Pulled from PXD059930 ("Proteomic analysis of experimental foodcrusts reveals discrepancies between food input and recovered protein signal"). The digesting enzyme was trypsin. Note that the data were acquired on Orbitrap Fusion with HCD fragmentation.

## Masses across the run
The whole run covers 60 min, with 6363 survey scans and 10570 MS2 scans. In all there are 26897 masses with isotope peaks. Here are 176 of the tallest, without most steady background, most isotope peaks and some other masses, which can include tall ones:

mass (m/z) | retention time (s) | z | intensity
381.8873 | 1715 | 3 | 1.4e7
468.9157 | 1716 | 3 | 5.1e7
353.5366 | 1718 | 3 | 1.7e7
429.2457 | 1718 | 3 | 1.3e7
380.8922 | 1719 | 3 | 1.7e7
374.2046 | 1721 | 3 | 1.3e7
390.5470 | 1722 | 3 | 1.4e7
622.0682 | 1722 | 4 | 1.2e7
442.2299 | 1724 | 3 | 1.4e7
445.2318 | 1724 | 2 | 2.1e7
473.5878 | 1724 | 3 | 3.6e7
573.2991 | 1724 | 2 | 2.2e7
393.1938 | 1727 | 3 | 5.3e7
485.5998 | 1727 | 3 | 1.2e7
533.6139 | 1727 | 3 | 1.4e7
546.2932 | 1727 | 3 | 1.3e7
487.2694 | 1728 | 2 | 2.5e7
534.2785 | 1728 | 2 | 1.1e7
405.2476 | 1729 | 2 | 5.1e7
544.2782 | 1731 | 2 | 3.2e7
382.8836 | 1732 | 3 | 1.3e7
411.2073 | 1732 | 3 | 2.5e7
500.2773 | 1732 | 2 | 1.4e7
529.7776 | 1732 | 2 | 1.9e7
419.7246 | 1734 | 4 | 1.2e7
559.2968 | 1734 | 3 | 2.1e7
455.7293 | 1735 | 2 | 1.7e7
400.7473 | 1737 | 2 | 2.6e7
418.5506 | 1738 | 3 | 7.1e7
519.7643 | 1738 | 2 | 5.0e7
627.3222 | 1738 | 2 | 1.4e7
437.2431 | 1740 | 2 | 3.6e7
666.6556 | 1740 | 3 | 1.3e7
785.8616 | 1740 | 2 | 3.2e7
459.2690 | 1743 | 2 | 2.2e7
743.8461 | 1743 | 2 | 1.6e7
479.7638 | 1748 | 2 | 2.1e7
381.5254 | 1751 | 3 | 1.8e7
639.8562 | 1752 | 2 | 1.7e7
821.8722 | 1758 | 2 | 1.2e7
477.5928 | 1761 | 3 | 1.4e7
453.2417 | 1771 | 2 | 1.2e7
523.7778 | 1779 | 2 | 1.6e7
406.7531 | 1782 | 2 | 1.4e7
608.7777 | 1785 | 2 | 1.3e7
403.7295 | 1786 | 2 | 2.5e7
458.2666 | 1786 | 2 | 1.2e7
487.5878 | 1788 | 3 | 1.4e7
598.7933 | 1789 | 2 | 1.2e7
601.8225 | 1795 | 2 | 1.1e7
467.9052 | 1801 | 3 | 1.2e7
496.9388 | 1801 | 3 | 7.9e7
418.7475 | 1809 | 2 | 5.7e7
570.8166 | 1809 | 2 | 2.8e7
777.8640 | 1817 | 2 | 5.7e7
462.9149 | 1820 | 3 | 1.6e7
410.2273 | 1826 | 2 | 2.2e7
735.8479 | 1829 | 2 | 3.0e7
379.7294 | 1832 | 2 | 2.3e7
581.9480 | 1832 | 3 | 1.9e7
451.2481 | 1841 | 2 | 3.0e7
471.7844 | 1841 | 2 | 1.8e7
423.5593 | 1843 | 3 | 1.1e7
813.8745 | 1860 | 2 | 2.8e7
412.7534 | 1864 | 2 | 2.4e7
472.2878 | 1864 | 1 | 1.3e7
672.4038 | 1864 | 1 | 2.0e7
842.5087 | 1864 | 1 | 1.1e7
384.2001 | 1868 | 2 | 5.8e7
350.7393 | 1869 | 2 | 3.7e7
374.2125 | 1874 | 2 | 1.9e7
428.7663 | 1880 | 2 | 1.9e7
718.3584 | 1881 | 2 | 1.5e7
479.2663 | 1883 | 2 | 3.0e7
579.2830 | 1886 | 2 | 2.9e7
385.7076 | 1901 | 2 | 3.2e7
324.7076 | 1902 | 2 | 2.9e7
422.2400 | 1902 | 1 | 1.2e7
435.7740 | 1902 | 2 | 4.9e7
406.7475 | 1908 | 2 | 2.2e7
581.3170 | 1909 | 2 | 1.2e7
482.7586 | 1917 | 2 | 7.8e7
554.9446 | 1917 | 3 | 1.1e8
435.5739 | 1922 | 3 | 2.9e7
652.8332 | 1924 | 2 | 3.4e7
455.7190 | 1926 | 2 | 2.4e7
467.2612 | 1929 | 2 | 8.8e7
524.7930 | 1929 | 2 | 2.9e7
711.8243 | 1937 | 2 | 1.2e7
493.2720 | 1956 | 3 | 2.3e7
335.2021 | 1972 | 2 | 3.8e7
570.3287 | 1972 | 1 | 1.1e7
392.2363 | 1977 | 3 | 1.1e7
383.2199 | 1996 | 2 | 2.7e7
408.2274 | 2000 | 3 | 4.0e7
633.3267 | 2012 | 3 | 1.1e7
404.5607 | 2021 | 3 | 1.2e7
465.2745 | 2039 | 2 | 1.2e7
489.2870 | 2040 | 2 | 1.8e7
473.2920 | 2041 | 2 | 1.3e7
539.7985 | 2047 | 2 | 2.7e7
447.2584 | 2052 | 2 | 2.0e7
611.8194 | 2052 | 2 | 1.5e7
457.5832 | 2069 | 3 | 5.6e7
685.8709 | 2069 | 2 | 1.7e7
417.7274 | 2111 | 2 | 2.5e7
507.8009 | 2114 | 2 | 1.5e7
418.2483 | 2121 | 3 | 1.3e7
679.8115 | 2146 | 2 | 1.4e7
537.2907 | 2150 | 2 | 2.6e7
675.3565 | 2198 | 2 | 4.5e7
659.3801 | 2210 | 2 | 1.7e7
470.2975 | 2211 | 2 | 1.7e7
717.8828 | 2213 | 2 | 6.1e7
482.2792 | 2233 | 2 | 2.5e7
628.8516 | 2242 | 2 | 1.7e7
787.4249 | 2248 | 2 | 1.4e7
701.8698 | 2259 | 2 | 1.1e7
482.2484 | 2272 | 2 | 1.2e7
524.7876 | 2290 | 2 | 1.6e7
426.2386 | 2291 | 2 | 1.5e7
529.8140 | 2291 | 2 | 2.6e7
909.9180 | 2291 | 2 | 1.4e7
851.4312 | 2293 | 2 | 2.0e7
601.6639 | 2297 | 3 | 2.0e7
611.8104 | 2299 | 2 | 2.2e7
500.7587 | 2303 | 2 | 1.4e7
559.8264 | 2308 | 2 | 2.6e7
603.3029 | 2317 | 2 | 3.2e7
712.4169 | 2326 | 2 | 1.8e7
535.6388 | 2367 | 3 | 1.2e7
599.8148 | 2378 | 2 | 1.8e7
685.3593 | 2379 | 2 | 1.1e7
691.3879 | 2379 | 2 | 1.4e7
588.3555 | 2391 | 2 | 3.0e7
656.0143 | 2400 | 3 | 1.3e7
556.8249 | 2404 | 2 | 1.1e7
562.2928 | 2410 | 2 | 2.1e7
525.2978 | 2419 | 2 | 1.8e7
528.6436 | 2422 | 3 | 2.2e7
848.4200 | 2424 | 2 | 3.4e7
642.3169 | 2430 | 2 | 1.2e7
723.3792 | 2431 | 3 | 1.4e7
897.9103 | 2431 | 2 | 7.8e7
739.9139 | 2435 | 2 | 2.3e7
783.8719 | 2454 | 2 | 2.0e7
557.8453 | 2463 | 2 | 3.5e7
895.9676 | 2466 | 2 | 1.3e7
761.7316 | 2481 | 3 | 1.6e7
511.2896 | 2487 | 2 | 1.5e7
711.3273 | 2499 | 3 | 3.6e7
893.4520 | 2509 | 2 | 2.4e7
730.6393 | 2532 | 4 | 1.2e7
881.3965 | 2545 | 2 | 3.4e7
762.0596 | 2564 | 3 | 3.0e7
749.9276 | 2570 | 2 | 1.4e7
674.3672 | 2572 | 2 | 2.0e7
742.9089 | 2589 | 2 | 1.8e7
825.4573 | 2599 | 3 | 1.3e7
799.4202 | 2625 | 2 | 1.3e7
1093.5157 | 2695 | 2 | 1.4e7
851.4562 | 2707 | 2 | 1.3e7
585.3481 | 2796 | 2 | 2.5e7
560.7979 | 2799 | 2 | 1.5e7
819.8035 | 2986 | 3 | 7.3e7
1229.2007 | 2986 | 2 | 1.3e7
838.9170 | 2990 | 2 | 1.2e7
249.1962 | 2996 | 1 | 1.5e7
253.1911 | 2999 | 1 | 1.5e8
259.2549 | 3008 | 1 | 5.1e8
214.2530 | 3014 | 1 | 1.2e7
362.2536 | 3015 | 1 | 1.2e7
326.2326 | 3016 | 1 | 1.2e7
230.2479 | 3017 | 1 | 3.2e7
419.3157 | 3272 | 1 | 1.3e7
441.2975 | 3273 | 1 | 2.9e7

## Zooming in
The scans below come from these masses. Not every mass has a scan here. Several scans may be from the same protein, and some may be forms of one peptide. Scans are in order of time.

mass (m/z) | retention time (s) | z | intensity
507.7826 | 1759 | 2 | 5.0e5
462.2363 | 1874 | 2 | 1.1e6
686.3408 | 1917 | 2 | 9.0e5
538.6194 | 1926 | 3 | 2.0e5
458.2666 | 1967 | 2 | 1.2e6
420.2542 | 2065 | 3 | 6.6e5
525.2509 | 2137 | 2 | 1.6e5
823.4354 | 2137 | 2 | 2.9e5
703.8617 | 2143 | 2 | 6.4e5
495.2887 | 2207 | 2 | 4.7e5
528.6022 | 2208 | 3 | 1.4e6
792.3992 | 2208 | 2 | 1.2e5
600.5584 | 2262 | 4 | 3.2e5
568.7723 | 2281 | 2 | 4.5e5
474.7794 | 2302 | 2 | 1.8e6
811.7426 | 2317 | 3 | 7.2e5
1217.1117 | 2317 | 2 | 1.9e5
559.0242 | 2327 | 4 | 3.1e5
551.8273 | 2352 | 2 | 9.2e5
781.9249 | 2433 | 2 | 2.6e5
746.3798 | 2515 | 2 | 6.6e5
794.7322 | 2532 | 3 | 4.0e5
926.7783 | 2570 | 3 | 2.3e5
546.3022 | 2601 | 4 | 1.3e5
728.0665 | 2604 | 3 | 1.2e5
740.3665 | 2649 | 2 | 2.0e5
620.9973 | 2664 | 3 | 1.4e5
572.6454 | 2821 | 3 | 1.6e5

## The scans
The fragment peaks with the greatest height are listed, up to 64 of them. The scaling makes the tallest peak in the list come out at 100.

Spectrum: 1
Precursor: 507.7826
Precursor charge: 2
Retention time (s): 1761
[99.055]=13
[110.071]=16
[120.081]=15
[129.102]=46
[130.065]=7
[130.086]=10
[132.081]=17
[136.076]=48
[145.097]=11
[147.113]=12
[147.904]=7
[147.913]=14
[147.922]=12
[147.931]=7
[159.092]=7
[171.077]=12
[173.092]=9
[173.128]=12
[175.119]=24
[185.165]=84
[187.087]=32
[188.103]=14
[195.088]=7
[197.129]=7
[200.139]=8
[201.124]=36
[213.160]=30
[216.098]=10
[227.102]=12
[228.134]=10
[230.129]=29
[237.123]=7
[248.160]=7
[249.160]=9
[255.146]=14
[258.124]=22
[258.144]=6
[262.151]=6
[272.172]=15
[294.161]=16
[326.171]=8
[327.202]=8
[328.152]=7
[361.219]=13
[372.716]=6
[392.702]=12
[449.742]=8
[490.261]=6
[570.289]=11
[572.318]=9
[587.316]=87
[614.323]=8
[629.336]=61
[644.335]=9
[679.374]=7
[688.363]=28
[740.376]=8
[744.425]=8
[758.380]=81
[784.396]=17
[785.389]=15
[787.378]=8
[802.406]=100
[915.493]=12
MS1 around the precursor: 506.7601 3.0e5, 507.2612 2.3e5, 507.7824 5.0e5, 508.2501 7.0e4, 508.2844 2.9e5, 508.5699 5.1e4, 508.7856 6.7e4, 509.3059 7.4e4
Possible peptides:
1) VLNTPEVSR 99%
From: Dynamin-type G domain-containing protein (BVRB_8g201480, A0A0J8B9F4)
Peak assignments: 175.119 [y1]; 262.151 [y2]; 361.219 [y3]; 490.261 [y4]; 587.316 [y5]; 294.161 [y5++]; 688.363 [y6]; 802.406 [y7]; 915.493 [y8]; 213.160 [b2]; 327.202 [b3]; 237.123 [y4-NH3++]; 570.289 [y5-NH3]; 784.396 [y7-H2O]; 392.702 [y7-H2O++]; 185.165 [a2]; 326.171 [internal PEV]; 328.152 [internal TPE]

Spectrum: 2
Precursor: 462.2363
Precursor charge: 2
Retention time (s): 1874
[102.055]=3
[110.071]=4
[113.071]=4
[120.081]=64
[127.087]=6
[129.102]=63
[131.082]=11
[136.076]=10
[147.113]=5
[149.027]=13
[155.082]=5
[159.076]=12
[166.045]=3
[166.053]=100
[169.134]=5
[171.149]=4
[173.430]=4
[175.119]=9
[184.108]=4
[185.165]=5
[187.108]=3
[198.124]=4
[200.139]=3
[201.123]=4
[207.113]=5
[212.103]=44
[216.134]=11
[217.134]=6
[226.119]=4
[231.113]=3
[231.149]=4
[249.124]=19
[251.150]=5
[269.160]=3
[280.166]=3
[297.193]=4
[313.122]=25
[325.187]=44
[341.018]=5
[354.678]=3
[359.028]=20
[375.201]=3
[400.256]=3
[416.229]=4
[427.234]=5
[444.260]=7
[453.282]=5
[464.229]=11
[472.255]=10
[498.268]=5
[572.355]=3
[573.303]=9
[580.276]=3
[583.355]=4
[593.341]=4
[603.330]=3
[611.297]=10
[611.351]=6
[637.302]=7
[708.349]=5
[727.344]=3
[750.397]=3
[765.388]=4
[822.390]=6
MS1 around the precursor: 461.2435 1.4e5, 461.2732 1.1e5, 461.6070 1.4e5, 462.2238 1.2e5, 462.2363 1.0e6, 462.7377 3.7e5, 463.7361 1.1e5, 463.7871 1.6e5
Possible peptides:
1) ASKPNLFM(ox) 99%
From: 60S ribosomal protein L18a (BVRB_001600, A0A0J8DZ59)
Peak assignments: 166.053 [y1]; 313.122 [y2]; 637.302 [y5]; 159.076 [b2]; 498.268 [b5]; 611.351 [b6]; 102.055 [y1-CH4SO]; 249.124 [y2-CH4SO]; 573.303 [y5-CH4SO]; 269.160 [b3-H2O]; 593.341 [b6-H2O]; 131.082 [a2]; 583.355 [a6]; 325.187 [internal PNL]; 375.201 [internal NLF]; 427.234 [internal SKPN]; 453.282 [internal KPNL]; 472.255 [internal PNLF]; 120.081 [F immonium]
Likely co-fragmented peptide: TGGPFGTMR, charge 2, m/z 462.22; its peaks: 175.119 [y1]; 464.229 [y4]; 611.297 [y5]; 708.349 [y6]; 822.390 [y8]

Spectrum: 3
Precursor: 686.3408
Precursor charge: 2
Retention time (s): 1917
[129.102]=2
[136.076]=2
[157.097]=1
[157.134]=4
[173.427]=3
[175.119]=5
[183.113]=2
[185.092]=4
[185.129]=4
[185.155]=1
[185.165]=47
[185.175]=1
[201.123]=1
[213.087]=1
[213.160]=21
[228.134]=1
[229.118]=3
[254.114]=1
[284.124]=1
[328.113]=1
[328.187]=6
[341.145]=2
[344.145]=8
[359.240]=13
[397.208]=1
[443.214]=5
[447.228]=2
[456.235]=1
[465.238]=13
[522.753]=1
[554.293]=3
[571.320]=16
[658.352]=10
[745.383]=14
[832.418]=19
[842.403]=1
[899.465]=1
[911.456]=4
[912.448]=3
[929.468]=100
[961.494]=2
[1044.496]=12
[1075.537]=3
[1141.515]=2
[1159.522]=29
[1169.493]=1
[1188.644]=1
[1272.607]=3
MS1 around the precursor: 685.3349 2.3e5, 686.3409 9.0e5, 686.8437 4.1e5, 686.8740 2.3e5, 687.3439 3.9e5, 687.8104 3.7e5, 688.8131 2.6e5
Possible peptides:
1) VLDDPSSSPDALR 99%
From: PCI domain-containing protein (BVRB_5g105640, A0A0J8CI37)
Peak assignments: 175.119 [y1]; 359.240 [y3]; 571.320 [y5]; 658.352 [y6]; 745.383 [y7]; 832.418 [y8]; 929.468 [y9]; 465.238 [y9++]; 1044.496 [y10]; 522.753 [y10++]; 1159.522 [y11]; 1272.607 [y12]; 213.160 [b2]; 328.187 [b3]; 443.214 [b4]; 554.293 [y5-NH3]; 911.456 [y9-H2O]; 912.448 [y9-NH3]; 456.235 [y9-H2O++]; 1141.515 [y11-H2O]; 185.165 [a2]; 157.097 [internal PS-CO]; 157.134 [internal AL-CO]; 185.092 [internal PS]; 185.129 [internal AL]; 201.123 [internal LD-CO]; 213.087 [internal DP]; 229.118 [internal LD]; 284.124 [internal PDA]; 328.113 [internal DDP]; 344.145 [internal LDD]; 397.208 [internal PDAL]

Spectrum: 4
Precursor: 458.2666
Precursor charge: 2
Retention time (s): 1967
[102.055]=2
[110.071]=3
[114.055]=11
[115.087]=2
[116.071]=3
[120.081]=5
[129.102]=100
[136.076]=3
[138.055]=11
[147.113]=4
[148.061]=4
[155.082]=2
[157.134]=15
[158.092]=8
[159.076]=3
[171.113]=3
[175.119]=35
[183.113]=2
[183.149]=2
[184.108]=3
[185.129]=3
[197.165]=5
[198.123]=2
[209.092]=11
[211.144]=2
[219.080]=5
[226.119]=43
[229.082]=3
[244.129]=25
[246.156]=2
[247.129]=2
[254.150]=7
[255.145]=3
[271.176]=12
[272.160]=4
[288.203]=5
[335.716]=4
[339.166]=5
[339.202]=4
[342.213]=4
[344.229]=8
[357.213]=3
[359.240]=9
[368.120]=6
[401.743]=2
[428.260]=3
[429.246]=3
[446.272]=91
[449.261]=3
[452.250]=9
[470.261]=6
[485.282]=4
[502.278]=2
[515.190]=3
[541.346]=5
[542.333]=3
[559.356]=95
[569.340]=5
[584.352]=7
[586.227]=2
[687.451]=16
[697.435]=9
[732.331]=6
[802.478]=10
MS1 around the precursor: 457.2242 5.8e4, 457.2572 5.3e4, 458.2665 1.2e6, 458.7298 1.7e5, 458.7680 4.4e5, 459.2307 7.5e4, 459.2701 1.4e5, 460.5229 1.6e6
Possible peptides:
1) (ac)-ADKLSALR 99%
From: Xaa-Pro aminopeptidase (BVRB_011370, A0A0J8B5W3)
Peak assignments: 175.119 [y1]; 288.203 [y2]; 359.240 [y3]; 446.272 [y4]; 559.356 [y5]; 687.451 [y6]; 344.229 [y6++]; 802.478 [y7]; 401.743 [y7++]; 114.055 [b1]; 229.082 [b2]; 470.261 [b4]; 158.092 [y1-NH3]; 271.176 [y2-NH3]; 342.213 [y3-NH3]; 428.260 [y4-H2O]; 429.246 [y4-NH3]; 541.346 [y5-H2O]; 542.333 [y5-NH3]; 335.716 [y6-NH3++]; 339.166 [b3-H2O]; 452.250 [b4-H2O]; 449.261 [precursor-H2O++]; 157.134 [internal AL-CO]; 159.076 [internal SA]; 185.129 [internal AL]; 244.129 [internal DK]; 254.150 [internal LSA-H2O]; 272.160 [internal LSA]; 357.213 [internal DKL]

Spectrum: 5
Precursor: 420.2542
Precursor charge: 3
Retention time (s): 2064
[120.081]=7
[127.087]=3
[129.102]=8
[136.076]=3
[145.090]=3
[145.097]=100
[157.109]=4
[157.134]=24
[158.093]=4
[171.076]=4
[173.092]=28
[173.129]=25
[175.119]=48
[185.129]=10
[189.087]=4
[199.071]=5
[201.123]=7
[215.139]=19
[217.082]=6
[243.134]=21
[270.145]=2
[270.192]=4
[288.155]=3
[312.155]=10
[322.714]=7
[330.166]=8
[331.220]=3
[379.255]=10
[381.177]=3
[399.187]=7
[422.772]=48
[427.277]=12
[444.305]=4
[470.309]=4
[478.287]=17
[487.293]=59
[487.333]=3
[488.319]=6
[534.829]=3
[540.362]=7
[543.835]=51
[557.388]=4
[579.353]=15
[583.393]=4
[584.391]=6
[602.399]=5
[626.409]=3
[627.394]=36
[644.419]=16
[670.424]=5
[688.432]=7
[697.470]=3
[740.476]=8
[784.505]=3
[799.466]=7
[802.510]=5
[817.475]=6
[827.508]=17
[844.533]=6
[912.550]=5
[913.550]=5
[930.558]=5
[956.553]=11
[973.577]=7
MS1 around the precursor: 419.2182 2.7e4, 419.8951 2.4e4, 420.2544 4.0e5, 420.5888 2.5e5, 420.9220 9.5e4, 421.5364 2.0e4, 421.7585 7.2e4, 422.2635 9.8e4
Possible peptides:
1) TAIESISILRR 99%
From: PCI domain-containing protein (BVRB_5g105640, A0A0J8CI37)
Peak assignments: 175.119 [y1]; 331.220 [y2]; 444.305 [y3]; 557.388 [y4]; 644.419 [y5]; 322.714 [y5++]; 379.255 [y6++]; 844.533 [y7]; 422.772 [y7++]; 973.577 [y8]; 487.293 [y8++]; 543.835 [y9++]; 579.353 [y10++]; 173.092 [b2]; 157.109 [y1-H2O]; 158.093 [y1-NH3]; 427.277 [y3-NH3]; 540.362 [y4-NH3]; 626.409 [y5-H2O]; 627.394 [y5-NH3]; 740.476 [y6-NH3]; 827.508 [y7-NH3]; 956.553 [y8-NH3]; 478.287 [y8-H2O++]; 534.829 [y9-H2O++]; 145.097 [a2]; 157.134 [internal AI-CO]; 173.129 [internal SI-CO]; 185.129 [internal AI]; 189.087 [internal ES-CO]; 199.071 [internal ES-H2O]; 201.123 [internal SI]; 215.139 [internal IE-CO]; 217.082 [internal ES]; 243.134 [internal IE]; 270.145 [internal SIS-H2O]; 270.192 [internal LR]; 288.155 [internal SIS]; 312.155 [internal IES-H2O]; 330.166 [internal IES]; 470.309 [internal SILR]

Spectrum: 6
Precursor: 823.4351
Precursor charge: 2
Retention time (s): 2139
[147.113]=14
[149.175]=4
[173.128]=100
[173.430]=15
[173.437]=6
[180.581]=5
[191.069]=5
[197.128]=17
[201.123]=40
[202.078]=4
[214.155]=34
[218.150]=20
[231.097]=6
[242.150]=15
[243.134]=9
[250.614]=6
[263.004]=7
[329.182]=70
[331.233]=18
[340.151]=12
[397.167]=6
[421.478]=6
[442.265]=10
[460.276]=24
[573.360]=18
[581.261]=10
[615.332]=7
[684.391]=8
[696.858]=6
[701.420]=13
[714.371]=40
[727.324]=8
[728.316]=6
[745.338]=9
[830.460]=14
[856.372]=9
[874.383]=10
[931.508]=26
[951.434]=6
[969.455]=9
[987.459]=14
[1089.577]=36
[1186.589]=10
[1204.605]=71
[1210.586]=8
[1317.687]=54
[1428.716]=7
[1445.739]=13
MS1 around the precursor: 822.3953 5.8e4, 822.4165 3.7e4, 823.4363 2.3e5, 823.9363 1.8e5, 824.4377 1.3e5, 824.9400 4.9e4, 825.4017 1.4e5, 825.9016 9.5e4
Possible peptides:
1) TVQIDGTTEQIEIAK 99%
From: K Homology domain-containing protein (BVRB_2g033340, A0A0J8D1G5)
Peak assignments: 147.113 [y1]; 218.150 [y2]; 331.233 [y3]; 460.276 [y4]; 573.360 [y5]; 701.420 [y6]; 830.460 [y7]; 931.508 [y8]; 1089.577 [y10]; 1204.605 [y11]; 1317.687 [y12]; 1445.739 [y13]; 201.123 [b2]; 329.182 [b3]; 442.265 [b4]; 1186.589 [b11]; 1428.716 [b13]; 684.391 [y6-NH3]; 714.371 [y13-H2O++]; 173.128 [a2]; 214.155 [internal QI-CO]; 231.097 [internal TE]; 242.150 [internal QI]; 243.134 [internal IE]

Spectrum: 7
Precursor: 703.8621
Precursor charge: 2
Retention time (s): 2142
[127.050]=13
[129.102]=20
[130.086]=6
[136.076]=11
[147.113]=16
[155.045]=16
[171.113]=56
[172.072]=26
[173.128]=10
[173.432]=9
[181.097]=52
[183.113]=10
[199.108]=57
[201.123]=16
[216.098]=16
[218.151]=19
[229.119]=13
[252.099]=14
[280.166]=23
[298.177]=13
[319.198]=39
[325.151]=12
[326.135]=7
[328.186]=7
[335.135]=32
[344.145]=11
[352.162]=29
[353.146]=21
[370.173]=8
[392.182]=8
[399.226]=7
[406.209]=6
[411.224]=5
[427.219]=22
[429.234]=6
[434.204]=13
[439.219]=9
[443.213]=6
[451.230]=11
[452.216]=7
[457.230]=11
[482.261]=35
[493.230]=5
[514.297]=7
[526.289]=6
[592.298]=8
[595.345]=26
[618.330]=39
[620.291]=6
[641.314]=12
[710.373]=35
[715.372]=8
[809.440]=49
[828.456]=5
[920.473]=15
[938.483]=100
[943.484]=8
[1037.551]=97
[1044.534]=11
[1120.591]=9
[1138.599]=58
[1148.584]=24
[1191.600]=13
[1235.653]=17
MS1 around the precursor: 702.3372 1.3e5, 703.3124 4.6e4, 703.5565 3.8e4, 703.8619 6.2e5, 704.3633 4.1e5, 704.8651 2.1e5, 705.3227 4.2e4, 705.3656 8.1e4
Possible peptides:
1) GNPTVEVDLYTAK 99%
From: Beta-enolase (ENO3, B5DGQ7, Salmo salar)
Peak assignments: 147.113 [y1]; 218.151 [y2]; 319.198 [y3]; 482.261 [y4]; 595.345 [y5]; 710.373 [y6]; 809.440 [y7]; 938.483 [y8]; 1037.551 [y9]; 1138.599 [y10]; 1235.653 [y11]; 618.330 [y11++]; 172.072 [b2]; 370.173 [b4]; 129.102 [y1-H2O]; 130.086 [y1-NH3]; 201.123 [y2-NH3]; 920.473 [y8-H2O]; 1120.591 [y10-H2O]; 155.045 [b2-NH3]; 252.099 [b3-NH3]; 352.162 [b4-H2O]; 353.146 [b4-NH3]; 451.230 [b5-H2O]; 452.216 [b5-NH3]; 171.113 [internal PT-CO]; 181.097 [internal PT-H2O]; 199.108 [internal PT]; 229.119 [internal VE]; 280.166 [internal PTV-H2O]; 298.177 [internal PTV]; 326.135 [internal EVD-H2O]; 328.186 [internal VEV]; 344.145 [internal EVD]; 392.182 [internal DLY]; 427.219 [internal PTVE]; 429.234 [internal TVEV]; 443.213 [internal VEVD]; 457.230 [internal EVDL]; 493.230 [internal DLYT]; 526.289 [internal PTVEV]; 641.314 [internal PTVEVD]; 136.076 [Y immonium]

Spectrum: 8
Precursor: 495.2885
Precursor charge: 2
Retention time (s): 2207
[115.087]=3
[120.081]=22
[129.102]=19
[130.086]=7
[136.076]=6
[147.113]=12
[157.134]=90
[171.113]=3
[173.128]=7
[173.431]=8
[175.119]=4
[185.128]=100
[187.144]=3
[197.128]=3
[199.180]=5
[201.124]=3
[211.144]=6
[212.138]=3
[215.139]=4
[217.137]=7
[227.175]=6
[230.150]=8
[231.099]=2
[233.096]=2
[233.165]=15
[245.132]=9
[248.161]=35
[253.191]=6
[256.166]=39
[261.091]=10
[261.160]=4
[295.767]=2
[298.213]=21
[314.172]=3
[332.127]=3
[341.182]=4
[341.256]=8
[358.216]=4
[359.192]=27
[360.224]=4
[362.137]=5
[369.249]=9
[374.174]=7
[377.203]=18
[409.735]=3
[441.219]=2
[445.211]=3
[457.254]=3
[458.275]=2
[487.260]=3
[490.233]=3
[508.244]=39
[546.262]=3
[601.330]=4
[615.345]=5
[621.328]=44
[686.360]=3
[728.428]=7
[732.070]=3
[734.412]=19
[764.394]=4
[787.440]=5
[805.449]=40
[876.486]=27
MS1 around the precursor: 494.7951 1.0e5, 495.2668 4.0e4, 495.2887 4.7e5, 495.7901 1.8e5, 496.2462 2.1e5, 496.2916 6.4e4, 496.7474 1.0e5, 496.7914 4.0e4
Possible peptides:
1) LAALLMETK 99%
From: PCI domain-containing protein (BVRB_5g105640, A0A0J8CI37)
Peak assignments: 147.113 [y1]; 248.161 [y2]; 377.203 [y3]; 508.244 [y4]; 621.328 [y5]; 734.412 [y6]; 805.449 [y7]; 876.486 [y8]; 185.128 [b2]; 256.166 [b3]; 369.249 [b4]; 129.102 [y1-H2O]; 130.086 [y1-NH3]; 230.150 [y2-H2O]; 359.192 [y3-H2O]; 490.233 [y4-H2O]; 787.440 [y7-H2O]; 157.134 [a2]; 341.256 [a4]; 199.180 [internal LL-CO]; 217.137 [internal LM-CO]; 227.175 [internal LL]; 231.099 [internal ET]; 233.096 [internal ME-CO]; 245.132 [internal LM]; 261.091 [internal ME]; 298.213 [internal ALL]; 358.216 [internal LLM]; 362.137 [internal MET]; 374.174 [internal LME]; 487.260 [internal LLME]

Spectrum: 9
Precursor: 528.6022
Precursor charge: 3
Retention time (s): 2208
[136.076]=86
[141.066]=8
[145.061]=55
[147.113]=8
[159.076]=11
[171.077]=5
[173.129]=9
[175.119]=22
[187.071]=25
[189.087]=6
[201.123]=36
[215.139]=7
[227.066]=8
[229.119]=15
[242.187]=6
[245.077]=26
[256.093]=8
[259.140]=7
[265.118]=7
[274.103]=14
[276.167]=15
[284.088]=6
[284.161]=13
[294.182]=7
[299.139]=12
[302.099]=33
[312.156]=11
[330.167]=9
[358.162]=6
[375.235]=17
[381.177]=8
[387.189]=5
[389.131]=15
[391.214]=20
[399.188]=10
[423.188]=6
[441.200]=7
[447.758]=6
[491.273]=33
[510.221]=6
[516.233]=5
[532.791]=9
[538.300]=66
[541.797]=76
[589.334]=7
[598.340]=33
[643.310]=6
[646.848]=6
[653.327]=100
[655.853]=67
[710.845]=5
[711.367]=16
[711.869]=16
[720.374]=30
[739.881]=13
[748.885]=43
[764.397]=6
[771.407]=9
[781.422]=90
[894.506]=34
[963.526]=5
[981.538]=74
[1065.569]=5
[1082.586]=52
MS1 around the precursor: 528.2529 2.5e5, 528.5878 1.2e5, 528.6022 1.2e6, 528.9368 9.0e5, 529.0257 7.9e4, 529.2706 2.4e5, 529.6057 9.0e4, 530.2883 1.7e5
Possible peptides:
1) SGEDLTSLKDYVTR 99%
From: Heat shock protein 83 (hsp83, Q1H8M1)
Peak assignments: 175.119 [y1]; 276.167 [y2]; 375.235 [y3]; 538.300 [y4]; 653.327 [y5]; 781.422 [y6]; 391.214 [y6++]; 894.506 [y7]; 447.758 [y7++]; 981.538 [y8]; 491.273 [y8++]; 1082.586 [y9]; 541.797 [y9++]; 598.340 [y10++]; 655.853 [y11++]; 720.374 [y12++]; 748.885 [y13++]; 145.061 [b2]; 274.103 [b3]; 389.131 [b4]; 259.140 [y2-NH3]; 764.397 [y6-NH3]; 963.526 [y8-H2O]; 1065.569 [y9-NH3]; 532.791 [y9-H2O++]; 589.334 [y10-H2O++]; 646.848 [y11-H2O++]; 711.367 [y12-H2O++]; 739.881 [y13-H2O++]; 256.093 [b3-H2O]; 159.076 [internal GE-CO]; 171.077 [internal TS-H2O]; 173.129 [internal SL-CO]; 187.071 [internal GE]; 189.087 [internal TS]; 201.123 [internal SL]; 215.139 [internal LT]; 227.066 [internal ED-H2O]; 229.119 [internal DL]; 242.187 [internal LK]; 245.077 [internal ED]; 284.088 [internal GED-H2O]; 302.099 [internal GED]; 312.156 [internal DLT-H2O]; 330.167 [internal DLT]; 358.162 [internal EDL]; 136.076 [Y immonium]; 711.869 [y12-H2O++ isotope]

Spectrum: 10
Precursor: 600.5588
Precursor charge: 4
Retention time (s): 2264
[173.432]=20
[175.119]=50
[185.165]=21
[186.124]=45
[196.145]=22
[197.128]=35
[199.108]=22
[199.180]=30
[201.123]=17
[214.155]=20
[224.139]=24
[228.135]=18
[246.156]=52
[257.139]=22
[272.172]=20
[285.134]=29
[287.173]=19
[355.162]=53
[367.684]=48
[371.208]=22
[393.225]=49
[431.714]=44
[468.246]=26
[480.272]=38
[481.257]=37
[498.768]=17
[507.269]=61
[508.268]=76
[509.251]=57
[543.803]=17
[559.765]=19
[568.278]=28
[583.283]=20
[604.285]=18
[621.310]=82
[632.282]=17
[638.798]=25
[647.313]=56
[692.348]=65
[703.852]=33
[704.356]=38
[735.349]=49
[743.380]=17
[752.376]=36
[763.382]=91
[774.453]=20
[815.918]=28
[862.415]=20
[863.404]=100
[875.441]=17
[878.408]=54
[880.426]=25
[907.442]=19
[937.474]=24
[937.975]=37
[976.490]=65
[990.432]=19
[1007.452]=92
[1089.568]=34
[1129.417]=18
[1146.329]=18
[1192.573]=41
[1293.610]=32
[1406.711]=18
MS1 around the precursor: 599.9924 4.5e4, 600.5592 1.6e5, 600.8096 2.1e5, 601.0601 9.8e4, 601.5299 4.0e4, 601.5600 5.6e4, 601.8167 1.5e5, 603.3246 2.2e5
Possible peptides:
1) QLFHPEQLLTGKEDAANNFAR 65%
2) QLFHPEQLITGKEDAANNFAR 30%
From: Tubulin alpha chain (BVRB_5g125100, A0A0J8E3G3)
Peak assignments (first sequence): 175.119 [y1]; 246.156 [y2]; 393.225 [y3]; 507.269 [y4]; 621.310 [y5]; 692.348 [y6]; 763.382 [y7]; 878.408 [y8]; 1007.452 [y9]; 568.278 [y10++]; 1192.573 [y11]; 1293.610 [y12]; 647.313 [y12++]; 1406.711 [y13]; 703.852 [y13++]; 937.474 [y17++]; 752.376 [b6]; 880.426 [b7]; 604.285 [y5-NH3]; 990.432 [y9-NH3]; 559.765 [y10-NH3++]; 638.798 [y12-NH3++]; 815.918 [y15-NH3++]; 224.139 [b2-H2O]; 371.208 [b3-H2O]; 508.268 [b4-H2O]; 509.251 [b4-NH3]; 735.349 [b6-NH3]; 367.684 [b6-H2O++]; 862.415 [b7-H2O]; 863.404 [b7-NH3]; 431.714 [b7-H2O++]; 976.490 [b8-NH3]; 1089.568 [b9-NH3]; 937.975 [b17-H2O++]; 214.155 [a2]; 186.124 [internal GK]; 257.139 [internal FH-CO]; 285.134 [internal FH]; 287.173 [internal TGK]; 355.162 [internal PEQ]; 468.246 [internal PEQL]; 704.356 [y13++ isotope]

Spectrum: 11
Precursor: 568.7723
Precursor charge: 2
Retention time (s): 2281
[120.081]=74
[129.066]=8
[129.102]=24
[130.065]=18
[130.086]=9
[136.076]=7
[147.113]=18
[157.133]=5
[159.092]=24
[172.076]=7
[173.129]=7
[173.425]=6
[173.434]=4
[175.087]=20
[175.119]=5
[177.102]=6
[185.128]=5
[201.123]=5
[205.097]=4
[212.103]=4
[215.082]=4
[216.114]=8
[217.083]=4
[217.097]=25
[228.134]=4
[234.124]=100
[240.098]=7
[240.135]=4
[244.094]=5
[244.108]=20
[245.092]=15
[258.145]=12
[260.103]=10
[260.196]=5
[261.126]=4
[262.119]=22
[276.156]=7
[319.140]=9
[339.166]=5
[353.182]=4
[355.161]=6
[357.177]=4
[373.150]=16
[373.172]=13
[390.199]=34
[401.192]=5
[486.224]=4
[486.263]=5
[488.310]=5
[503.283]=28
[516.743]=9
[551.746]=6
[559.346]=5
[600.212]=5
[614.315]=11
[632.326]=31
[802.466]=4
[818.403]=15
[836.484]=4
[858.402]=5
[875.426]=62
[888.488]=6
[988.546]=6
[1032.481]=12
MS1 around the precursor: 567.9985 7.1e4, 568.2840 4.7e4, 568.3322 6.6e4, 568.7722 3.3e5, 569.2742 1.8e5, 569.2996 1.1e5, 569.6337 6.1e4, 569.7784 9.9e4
Possible peptides:
1) NFGWELNEK 99%
From: Glutathione reductase (gr, Q947L4)
Peak assignments: 147.113 [y1]; 276.156 [y2]; 390.199 [y3]; 503.283 [y4]; 632.326 [y5]; 818.403 [y6]; 875.426 [y7]; 262.119 [b2]; 319.140 [b3]; 129.102 [y1-H2O]; 130.086 [y1-NH3]; 258.145 [y2-H2O]; 373.172 [y3-NH3]; 614.315 [y5-H2O]; 401.192 [y6-NH3++]; 858.402 [y7-NH3]; 244.108 [b2-H2O]; 245.092 [b2-NH3]; 234.124 [a2]; 177.102 [internal FG-CO]; 205.097 [internal FG]; 228.134 [internal LN]; 244.094 [internal NE]; 339.166 [internal ELN-H2O]; 357.177 [internal ELN]; 373.150 [internal GWE]; 120.081 [F immonium]; 159.092 [W immonium]

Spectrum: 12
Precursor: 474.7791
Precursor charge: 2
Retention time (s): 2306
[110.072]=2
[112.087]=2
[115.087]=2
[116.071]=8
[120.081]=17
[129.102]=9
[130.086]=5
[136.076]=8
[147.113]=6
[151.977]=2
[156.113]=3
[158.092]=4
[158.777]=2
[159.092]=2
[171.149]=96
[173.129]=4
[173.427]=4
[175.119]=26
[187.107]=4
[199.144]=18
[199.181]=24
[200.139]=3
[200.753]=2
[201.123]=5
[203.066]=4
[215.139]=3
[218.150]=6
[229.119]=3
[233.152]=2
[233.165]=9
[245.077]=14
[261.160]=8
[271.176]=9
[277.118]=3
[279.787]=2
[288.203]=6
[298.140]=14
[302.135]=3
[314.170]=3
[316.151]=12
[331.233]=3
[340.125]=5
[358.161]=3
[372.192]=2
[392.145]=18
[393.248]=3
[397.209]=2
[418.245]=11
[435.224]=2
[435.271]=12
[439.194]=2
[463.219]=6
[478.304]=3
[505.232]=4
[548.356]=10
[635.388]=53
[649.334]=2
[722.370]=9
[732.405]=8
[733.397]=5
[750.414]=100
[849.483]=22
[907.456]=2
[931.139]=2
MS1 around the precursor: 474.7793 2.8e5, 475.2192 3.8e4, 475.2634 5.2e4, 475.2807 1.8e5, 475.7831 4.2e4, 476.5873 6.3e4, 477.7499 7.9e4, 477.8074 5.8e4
Possible peptides:
1) VVDSLFIR 99%
From: PCI domain-containing protein (BVRB_5g105640, A0A0J8CI37)
Peak assignments: 175.119 [y1]; 288.203 [y2]; 435.271 [y3]; 548.356 [y4]; 635.388 [y5]; 750.414 [y6]; 849.483 [y7]; 199.144 [b2]; 314.170 [b3]; 158.092 [y1-NH3]; 271.176 [y2-NH3]; 418.245 [y3-NH3]; 732.405 [y6-H2O]; 171.149 [a2]; 173.129 [internal SL-CO]; 201.123 [internal SL]; 203.066 [internal DS]; 233.165 [internal LF-CO]; 261.160 [internal LF]; 298.140 [internal DSL-H2O]; 302.135 [internal VDS]; 316.151 [internal DSL]; 463.219 [internal DSLF]; 112.087 [R-NH3 immonium]; 120.081 [F immonium]

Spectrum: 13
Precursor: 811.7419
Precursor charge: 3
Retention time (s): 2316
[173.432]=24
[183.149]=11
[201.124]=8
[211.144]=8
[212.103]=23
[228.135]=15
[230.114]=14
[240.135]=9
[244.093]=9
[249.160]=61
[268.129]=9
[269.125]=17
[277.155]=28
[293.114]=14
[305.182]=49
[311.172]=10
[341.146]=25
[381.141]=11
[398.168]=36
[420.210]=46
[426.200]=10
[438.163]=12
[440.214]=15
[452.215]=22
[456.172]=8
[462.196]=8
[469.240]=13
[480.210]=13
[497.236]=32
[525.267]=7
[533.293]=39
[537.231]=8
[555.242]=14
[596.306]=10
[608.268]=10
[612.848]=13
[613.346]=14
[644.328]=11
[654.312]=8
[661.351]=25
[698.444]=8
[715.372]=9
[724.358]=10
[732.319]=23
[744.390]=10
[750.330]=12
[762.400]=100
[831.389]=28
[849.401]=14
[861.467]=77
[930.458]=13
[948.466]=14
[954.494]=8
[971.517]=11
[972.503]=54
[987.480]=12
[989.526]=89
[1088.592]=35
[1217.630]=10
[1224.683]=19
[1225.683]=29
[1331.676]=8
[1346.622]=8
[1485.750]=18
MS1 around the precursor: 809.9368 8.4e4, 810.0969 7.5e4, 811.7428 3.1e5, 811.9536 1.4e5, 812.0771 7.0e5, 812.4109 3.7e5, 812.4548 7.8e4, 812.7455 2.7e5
Possible peptides:
1) LYEGEGTVVGPNEVQVTQIDGTK 99%
From: Glutathione reductase (gr, Q947L4)
Peak assignments: 305.182 [y3]; 420.210 [y4]; 533.293 [y5]; 661.351 [y6]; 762.400 [y7]; 861.467 [y8]; 989.526 [y9]; 1088.592 [y10]; 1217.630 [y11]; 1331.676 [y12]; 1485.750 [y14]; 277.155 [b2]; 750.330 [b7]; 849.401 [b8]; 948.466 [b9]; 644.328 [y6-NH3]; 744.390 [y7-H2O]; 971.517 [y9-H2O]; 972.503 [y9-NH3]; 732.319 [b7-H2O]; 831.389 [b8-H2O]; 930.458 [b9-H2O]; 987.480 [b10-H2O]; 249.160 [a2]; 201.124 [internal TV]; 212.103 [internal PN]; 228.135 [internal VQ]; 230.114 [internal TQ]; 244.093 [internal NE]; 269.125 [internal GPN]; 293.114 [internal YE]; 341.146 [internal PNE]; 398.168 [internal GPNE]; 440.214 [internal PNEV]

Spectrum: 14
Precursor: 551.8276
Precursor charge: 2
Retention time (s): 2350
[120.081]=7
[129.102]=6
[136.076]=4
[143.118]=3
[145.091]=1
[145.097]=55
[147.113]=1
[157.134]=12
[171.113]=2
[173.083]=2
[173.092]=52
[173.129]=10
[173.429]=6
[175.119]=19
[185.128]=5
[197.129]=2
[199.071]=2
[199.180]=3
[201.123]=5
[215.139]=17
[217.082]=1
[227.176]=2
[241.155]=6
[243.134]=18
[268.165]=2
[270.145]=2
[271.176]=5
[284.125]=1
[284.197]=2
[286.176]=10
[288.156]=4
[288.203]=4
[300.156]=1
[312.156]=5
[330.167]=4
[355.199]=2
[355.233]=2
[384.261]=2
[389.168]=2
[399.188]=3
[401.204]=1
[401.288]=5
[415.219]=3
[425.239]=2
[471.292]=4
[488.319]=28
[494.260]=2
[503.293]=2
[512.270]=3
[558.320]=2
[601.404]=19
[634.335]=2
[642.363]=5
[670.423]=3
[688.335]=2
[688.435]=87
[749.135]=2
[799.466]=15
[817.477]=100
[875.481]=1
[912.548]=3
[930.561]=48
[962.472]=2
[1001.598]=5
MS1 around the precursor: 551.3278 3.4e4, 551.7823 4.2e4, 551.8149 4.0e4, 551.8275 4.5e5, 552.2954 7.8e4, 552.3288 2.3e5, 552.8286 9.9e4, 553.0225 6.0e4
Compared with scan 5, the neutral mass is about 156.10 Da lighter. Shared peaks include that scan's b2 and y1. Shifted by that mass: that scan's y3 to 288.203 (y2 here), y4 to 401.288 (y3 here), y5 to 488.319 (y4 here), y7 to 688.435 (y6 here), y8 to 817.477 (y7 here).
Possible peptides:
1) TAIESISILR 99%
From: PCI domain-containing protein (BVRB_5g105640, A0A0J8CI37)
Peak assignments: 175.119 [y1]; 288.203 [y2]; 401.288 [y3]; 488.319 [y4]; 601.404 [y5]; 688.435 [y6]; 817.477 [y7]; 930.561 [y8]; 1001.598 [y9]; 173.092 [b2]; 286.176 [b3]; 415.219 [b4]; 271.176 [y2-NH3]; 384.261 [y3-NH3]; 471.292 [y4-NH3]; 670.423 [y6-H2O]; 799.466 [y7-H2O]; 912.548 [y8-H2O]; 268.165 [b3-H2O]; 145.097 [a2]; 157.134 [internal AI-CO]; 173.129 [internal SI-CO]; 185.128 [internal AI]; 199.071 [internal ES-H2O]; 199.180 [internal IL-CO]; 201.123 [internal SI]; 215.139 [internal IE-CO]; 217.082 [internal ES]; 227.176 [internal IL]; 243.134 [internal IE]; 270.145 [internal SIS-H2O]; 288.156 [internal SIS]; 312.156 [internal IES-H2O]; 330.167 [internal IES]; 401.204 [internal AIES]

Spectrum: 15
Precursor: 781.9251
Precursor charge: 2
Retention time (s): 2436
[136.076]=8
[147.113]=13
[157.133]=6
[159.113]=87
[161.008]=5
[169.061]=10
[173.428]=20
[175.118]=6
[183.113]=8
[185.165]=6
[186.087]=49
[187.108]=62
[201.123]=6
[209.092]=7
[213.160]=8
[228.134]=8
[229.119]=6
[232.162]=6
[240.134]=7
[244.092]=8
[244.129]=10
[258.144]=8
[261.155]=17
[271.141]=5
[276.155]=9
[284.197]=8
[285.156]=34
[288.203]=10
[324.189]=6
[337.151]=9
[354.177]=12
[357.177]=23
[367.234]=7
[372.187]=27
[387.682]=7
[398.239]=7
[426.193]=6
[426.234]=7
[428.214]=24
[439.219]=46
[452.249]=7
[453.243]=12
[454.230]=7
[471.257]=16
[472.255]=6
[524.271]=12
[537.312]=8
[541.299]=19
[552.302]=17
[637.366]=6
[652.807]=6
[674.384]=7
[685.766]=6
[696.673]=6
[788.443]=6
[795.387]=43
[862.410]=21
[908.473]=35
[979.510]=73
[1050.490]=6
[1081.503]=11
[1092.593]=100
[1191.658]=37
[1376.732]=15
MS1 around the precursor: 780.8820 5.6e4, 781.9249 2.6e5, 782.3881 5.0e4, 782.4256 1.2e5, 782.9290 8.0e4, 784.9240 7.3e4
Possible peptides:
1) SVGQVLAINEIYEK 99%
From: 60S ribosomal protein L18a (BVRB_001600, A0A0J8DZ59)
Peak assignments: 147.113 [y1]; 276.155 [y2]; 439.219 [y3]; 552.302 [y4]; 795.387 [y6]; 908.473 [y7]; 979.510 [y8]; 1092.593 [y9]; 1191.658 [y10]; 1376.732 [y12]; 187.108 [b2]; 244.129 [b3]; 372.187 [b4]; 471.257 [b5]; 258.144 [y2-H2O]; 354.177 [b4-H2O]; 453.243 [b5-H2O]; 454.230 [b5-NH3]; 637.366 [b7-H2O]; 159.113 [a2]; 185.165 [internal VL-CO]; 186.087 [internal GQ]; 213.160 [internal VL]; 228.134 [internal QV]; 244.092 [internal NE]; 284.197 [internal VLA]; 285.156 [internal VGQ]; 357.177 [internal INE]; 398.239 [internal GQVL]; 428.214 [internal AINE]; 136.076 [Y immonium]

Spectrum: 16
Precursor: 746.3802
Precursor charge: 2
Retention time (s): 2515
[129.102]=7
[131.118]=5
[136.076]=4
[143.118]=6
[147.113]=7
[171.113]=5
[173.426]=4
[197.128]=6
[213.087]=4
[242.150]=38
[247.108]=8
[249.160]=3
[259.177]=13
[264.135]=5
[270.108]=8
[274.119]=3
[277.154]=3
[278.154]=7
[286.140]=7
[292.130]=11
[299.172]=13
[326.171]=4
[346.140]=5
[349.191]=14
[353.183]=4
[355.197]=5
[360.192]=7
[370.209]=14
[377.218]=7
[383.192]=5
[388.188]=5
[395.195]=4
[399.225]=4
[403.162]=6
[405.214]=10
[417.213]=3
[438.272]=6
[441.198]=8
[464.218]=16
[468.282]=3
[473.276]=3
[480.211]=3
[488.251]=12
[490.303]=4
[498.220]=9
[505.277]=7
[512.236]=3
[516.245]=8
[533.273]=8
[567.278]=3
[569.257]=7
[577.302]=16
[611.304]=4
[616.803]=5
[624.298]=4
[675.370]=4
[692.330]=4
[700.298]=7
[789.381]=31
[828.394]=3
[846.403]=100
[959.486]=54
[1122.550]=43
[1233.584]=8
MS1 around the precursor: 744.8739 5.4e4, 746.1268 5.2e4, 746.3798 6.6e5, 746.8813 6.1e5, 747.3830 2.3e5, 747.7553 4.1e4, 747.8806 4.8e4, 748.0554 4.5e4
Possible peptides:
1) AGLQYLGPDLDAMK 99%
From: PCI domain-containing protein (BVRB_5g105640, A0A0J8CI37)
Peak assignments: 147.113 [y1]; 278.154 [y2]; 349.191 [y3]; 464.218 [y4]; 577.302 [y5]; 692.330 [y6]; 789.381 [y7]; 395.195 [y7++]; 846.403 [y8]; 959.486 [y9]; 1122.550 [y10]; 242.150 [b3]; 370.209 [b4]; 533.273 [b5]; 129.102 [y1-H2O]; 828.394 [y8-H2O]; 1233.584 [y11-NH3]; 616.803 [y11-H2O++]; 353.183 [b4-NH3]; 516.245 [b5-NH3]; 505.277 [a5]; 143.118 [internal GL-CO]; 171.113 [internal GL]; 213.087 [internal PD]; 249.160 [internal YL-CO]; 264.135 [internal QY-CO]; 270.108 [internal GPD]; 277.154 [internal YL]; 292.130 [internal QY]; 299.172 [internal GLQ]; 326.171 [internal PDL]; 383.192 [internal LGPD]; 405.214 [internal LQY]; 441.198 [internal PDLD]; 512.236 [internal PDLDA]; 136.076 [Y immonium]

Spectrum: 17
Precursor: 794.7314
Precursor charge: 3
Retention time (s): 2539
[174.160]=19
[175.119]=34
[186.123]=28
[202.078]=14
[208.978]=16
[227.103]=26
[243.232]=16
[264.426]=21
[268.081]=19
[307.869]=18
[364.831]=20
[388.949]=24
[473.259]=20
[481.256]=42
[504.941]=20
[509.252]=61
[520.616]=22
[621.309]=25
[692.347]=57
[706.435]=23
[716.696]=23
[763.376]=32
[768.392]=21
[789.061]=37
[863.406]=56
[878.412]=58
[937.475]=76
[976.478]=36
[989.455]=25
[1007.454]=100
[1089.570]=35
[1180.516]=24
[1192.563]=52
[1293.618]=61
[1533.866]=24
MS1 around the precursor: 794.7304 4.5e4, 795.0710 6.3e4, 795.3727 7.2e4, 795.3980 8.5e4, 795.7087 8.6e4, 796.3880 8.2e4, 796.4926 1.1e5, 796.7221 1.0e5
Possible peptides:
1) (pyro)-QLFHPEQLLTGKEDAANNFAR 65%
2) (pyro)-QLFHPEQLITGKEDAANNFAR 30%
From: Tubulin alpha chain (BVRB_5g125100, A0A0J8E3G3)
Peak assignments (first sequence): 175.119 [y1]; 621.309 [y5]; 692.347 [y6]; 763.376 [y7]; 878.412 [y8]; 1007.454 [y9]; 1192.563 [y11]; 1293.618 [y12]; 937.475 [y17++]; 509.252 [b4]; 863.406 [b7]; 976.478 [b8]; 1089.570 [b9]; 481.256 [a4]; 789.061 [precursor-NH3+++]; 186.123 [internal GK]; 227.103 [internal PE]

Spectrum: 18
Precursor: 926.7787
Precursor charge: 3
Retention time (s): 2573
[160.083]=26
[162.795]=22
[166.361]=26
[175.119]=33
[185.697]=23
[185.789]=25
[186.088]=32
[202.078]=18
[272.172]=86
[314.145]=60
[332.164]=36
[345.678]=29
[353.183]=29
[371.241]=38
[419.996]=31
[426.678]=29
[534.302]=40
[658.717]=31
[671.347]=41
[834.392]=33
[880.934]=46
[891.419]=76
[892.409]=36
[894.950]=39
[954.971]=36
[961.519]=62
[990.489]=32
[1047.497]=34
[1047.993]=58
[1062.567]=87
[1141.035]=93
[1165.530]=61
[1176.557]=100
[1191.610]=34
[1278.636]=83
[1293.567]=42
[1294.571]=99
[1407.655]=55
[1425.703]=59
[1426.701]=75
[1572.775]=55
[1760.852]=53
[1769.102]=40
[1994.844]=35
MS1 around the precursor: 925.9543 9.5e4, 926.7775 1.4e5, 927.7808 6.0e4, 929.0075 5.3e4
Possible peptides:
1) IGAGQAGEDAFSTFFSETGNQKYVPR selected as M+1 90%
From: Tubulin alpha chain (BVRB_5g125100, A0A0J8E3G3)
Peak assignments: 175.119 [y1]; 272.172 [y2]; 371.241 [y3]; 534.302 [y4]; 961.519 [y8]; 1062.567 [y9]; 1191.610 [y10]; 1278.636 [y11]; 1425.703 [y12]; 1572.775 [y13]; 1760.852 [y15]; 880.934 [y15++]; 1047.497 [y18++]; 186.088 [internal GAG]; 314.145 [internal GAGQ]; 1047.993 [y18++ isotope]; 1426.701 [y12 isotope]

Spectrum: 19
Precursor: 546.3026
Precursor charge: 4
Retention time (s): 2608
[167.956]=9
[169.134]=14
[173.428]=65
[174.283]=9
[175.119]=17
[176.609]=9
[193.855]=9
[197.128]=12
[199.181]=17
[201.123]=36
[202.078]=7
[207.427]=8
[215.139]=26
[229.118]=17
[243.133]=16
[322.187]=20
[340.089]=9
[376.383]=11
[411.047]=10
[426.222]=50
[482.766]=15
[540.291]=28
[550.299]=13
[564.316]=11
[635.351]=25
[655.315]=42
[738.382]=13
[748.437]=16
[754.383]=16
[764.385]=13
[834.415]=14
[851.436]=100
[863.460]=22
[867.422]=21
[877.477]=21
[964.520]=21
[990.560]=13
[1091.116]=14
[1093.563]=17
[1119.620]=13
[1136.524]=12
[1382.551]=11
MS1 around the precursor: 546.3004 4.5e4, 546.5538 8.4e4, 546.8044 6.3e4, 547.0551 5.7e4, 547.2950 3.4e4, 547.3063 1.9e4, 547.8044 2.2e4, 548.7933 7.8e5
Possible peptides:
1) VEIAHIAELIELPVDHVER 99%
From: PCI domain-containing protein (BVRB_5g105640, A0A0J8CI37)
Peak assignments: 175.119 [y1]; 540.291 [y4]; 655.315 [y5]; 754.383 [y6]; 851.436 [y7]; 426.222 [y7++]; 964.520 [y8]; 482.766 [y8++]; 1093.563 [y9]; 229.118 [b2]; 550.299 [b5]; 863.460 [b8]; 834.415 [y7-NH3]; 201.123 [a2]; 169.134 [internal PV-CO]; 197.128 [internal PV]; 215.139 [internal EI-CO]; 243.133 [internal EI]; 322.187 [internal IAH]

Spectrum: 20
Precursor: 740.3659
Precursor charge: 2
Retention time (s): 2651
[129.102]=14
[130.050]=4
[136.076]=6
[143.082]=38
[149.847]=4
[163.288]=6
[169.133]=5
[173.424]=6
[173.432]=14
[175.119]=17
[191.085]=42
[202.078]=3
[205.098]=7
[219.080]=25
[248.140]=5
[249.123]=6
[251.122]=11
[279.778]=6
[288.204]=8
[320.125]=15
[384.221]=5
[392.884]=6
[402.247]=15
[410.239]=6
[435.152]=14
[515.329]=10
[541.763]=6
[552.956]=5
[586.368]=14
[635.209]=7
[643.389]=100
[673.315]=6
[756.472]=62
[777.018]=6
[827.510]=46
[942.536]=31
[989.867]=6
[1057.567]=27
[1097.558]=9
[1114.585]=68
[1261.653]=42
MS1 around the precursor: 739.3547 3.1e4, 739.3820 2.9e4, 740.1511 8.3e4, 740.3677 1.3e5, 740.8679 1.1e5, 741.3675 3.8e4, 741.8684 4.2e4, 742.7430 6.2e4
Possible peptides:
1) SMFGDDALGAINLR 99%
From: glucuronokinase (BVRB_6g143960, A0A0J8EXZ9)
Peak assignments: 175.119 [y1]; 288.204 [y2]; 402.247 [y3]; 515.329 [y4]; 586.368 [y5]; 643.389 [y6]; 756.472 [y7]; 827.510 [y8]; 942.536 [y9]; 1057.567 [y10]; 1114.585 [y11]; 1261.653 [y12]; 219.080 [b2]; 1097.558 [y11-NH3]; 635.209 [b6-H2O]; 191.085 [a2]; 205.098 [internal FG]; 320.125 [internal FGD]; 435.152 [internal FGDD]

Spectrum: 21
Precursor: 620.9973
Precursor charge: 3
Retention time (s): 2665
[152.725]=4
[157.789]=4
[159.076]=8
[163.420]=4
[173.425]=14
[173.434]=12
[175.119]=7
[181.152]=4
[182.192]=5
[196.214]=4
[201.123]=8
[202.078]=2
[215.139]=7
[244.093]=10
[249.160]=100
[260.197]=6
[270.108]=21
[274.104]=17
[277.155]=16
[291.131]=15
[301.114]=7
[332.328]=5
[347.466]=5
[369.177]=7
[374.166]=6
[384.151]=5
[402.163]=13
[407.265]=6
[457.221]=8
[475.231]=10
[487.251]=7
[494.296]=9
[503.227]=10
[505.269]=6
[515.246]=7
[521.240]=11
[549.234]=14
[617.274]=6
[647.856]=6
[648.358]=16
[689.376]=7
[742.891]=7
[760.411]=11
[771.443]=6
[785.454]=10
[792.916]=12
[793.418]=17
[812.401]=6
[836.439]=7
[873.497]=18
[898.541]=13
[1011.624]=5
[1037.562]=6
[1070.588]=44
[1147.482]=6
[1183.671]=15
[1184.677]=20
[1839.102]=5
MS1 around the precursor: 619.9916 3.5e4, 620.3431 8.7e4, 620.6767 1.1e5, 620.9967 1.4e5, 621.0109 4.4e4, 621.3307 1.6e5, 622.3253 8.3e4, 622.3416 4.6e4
Possible peptides:
1) YITGDQLGDLYKSFIK 98%
From: Beta-enolase (ENO3, B5DGQ7, Salmo salar)
Peak assignments: 260.197 [y2]; 407.265 [y3]; 494.296 [y4]; 785.454 [y6]; 898.541 [y7]; 1070.588 [y9]; 1183.671 [y10]; 792.916 [y14++]; 277.155 [b2]; 647.856 [y11-NH3++]; 249.160 [a2]; 274.104 [internal TGD]; 301.114 [internal GDQ]; 402.163 [internal TGDQ]; 793.418 [y14++ isotope]; 1184.677 [y10 isotope]

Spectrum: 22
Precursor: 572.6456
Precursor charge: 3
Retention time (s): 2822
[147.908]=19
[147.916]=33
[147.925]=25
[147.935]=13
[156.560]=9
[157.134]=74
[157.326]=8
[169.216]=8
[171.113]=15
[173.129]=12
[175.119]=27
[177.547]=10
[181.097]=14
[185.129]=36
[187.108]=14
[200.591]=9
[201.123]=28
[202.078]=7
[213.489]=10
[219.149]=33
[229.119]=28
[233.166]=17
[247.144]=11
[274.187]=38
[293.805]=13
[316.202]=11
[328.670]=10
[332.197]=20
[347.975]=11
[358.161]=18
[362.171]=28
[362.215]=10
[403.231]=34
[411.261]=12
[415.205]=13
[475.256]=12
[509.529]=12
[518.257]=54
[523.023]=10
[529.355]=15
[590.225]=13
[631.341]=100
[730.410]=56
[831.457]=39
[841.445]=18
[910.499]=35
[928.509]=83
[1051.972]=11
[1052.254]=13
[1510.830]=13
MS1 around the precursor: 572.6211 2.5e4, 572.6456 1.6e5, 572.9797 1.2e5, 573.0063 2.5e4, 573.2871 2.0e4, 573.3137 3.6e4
Possible peptides:
1) ALFVDLEPTVIDEVR 40%
2) AIFVDLEPTVIDEVR 40%
3) AVFLDLEPTVIDEVR 15%
From: Tubulin alpha chain (BVRB_5g125100, A0A0J8E3G3)
Peak assignments (first sequence): 175.119 [y1]; 274.187 [y2]; 403.231 [y3]; 518.257 [y4]; 631.341 [y5]; 730.410 [y6]; 831.457 [y7]; 928.509 [y8]; 185.129 [b2]; 332.197 [b3]; 910.499 [y8-H2O]; 157.134 [a2]; 173.129 [internal TV-CO]; 201.123 [internal TV]; 219.149 [internal FV-CO]; 229.119 [internal DL]; 247.144 [internal FV]; 358.161 [internal DLE]; 362.171 [internal FVD]; 411.261 [internal PTVI]; 475.256 [internal LFVD]

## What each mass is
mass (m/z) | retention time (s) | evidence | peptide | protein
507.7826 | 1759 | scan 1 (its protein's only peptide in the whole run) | VLNTPEVSR | Dynamin-type G domain-containing protein (A0A0J8B9F4) (rests on one peptide)
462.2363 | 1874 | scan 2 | ASKPNLFM(ox) | 60S ribosomal protein L18a (A0A0J8DZ59)
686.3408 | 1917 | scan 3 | VLDDPSSSPDALR | PCI domain-containing protein (A0A0J8CI37)
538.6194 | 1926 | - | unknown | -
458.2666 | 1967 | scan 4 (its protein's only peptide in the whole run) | (ac)-ADKLSALR | Xaa-Pro aminopeptidase (A0A0J8B5W3) (rests on one peptide)
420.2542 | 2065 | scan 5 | TAIESISILRR | PCI domain-containing protein (A0A0J8CI37)
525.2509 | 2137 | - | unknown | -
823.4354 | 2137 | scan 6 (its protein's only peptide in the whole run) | TVQIDGTTEQIEIAK | K Homology domain-containing protein (A0A0J8D1G5) (rests on one peptide)
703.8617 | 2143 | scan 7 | GNPTVEVDLYTAK | ENO3
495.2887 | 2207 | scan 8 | LAALLMETK | PCI domain-containing protein (A0A0J8CI37)
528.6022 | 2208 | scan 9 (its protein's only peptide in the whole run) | SGEDLTSLKDYVTR | hsp83 (rests on one peptide)
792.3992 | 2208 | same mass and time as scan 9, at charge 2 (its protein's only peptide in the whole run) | SGEDLTSLKDYVTR | hsp83 (rests on one peptide)
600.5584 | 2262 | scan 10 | QLFHPEQLLTGKEDAANNFAR (I or L uncertain) | Tubulin alpha chain (A0A0J8E3G3)
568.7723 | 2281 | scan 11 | NFGWELNEK | Glutathione reductase (Q947L4)
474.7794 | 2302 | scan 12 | VVDSLFIR | PCI domain-containing protein (A0A0J8CI37)
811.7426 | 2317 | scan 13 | LYEGEGTVVGPNEVQVTQIDGTK | Glutathione reductase (Q947L4)
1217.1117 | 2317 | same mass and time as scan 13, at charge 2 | LYEGEGTVVGPNEVQVTQIDGTK | Glutathione reductase (Q947L4)
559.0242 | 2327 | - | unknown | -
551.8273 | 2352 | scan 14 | TAIESISILR | PCI domain-containing protein (A0A0J8CI37)
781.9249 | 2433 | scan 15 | SVGQVLAINEIYEK | 60S ribosomal protein L18a (A0A0J8DZ59)
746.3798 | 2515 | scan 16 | AGLQYLGPDLDAMK | PCI domain-containing protein (A0A0J8CI37)
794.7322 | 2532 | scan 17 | (pyro)-QLFHPEQLLTGKEDAANNFAR (I or L uncertain) | Tubulin alpha chain (A0A0J8E3G3)
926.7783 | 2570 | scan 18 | IGAGQAGEDAFSTFFSETGNQKYVPR selected as M+1 | Tubulin alpha chain (A0A0J8E3G3)
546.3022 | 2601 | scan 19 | VEIAHIAELIELPVDHVER | PCI domain-containing protein (A0A0J8CI37)
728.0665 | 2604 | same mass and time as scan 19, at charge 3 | VEIAHIAELIELPVDHVER | PCI domain-containing protein (A0A0J8CI37)
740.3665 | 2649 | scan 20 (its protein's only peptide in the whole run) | SMFGDDALGAINLR | glucuronokinase (A0A0J8EXZ9) (rests on one peptide)
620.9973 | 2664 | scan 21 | YITGDQLGDLYKSFIK | ENO3
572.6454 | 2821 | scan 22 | ALFVDLEPTVIDEVR (I or L uncertain) | Tubulin alpha chain (A0A0J8E3G3)

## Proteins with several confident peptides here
- Scans 2 and 15: 2 peptides of 60S ribosomal protein L18a (BVRB_001600, A0A0J8DZ59). These scans cover residues 55-68 and 170-177 of its 177 residues.
- Scans 3, 5, 8, 12, 14, 16 and 19: 7 peptides of PCI domain-containing protein (BVRB_5g105640, A0A0J8CI37). These scans cover residues 20-43, 132-140, 273-286, 343-361 and 408-415 of its 421 residues.
- Scans 7 and 21: 2 peptides of Beta-enolase (ENO3, B5DGQ7, Salmo salar). These scans cover residues 16-28 and 270-285 of its 434 residues.
- Scans 10, 17, 18 and 22: 3 peptides of Tubulin alpha chain (BVRB_5g125100, A0A0J8E3G3). These scans cover residues 42-82 and 88-108 of its 453 residues.
- Scans 11 and 13: 2 peptides of Glutathione reductase (gr, Q947L4). These scans cover residues 8-16 and 50-72 of its 135 residues.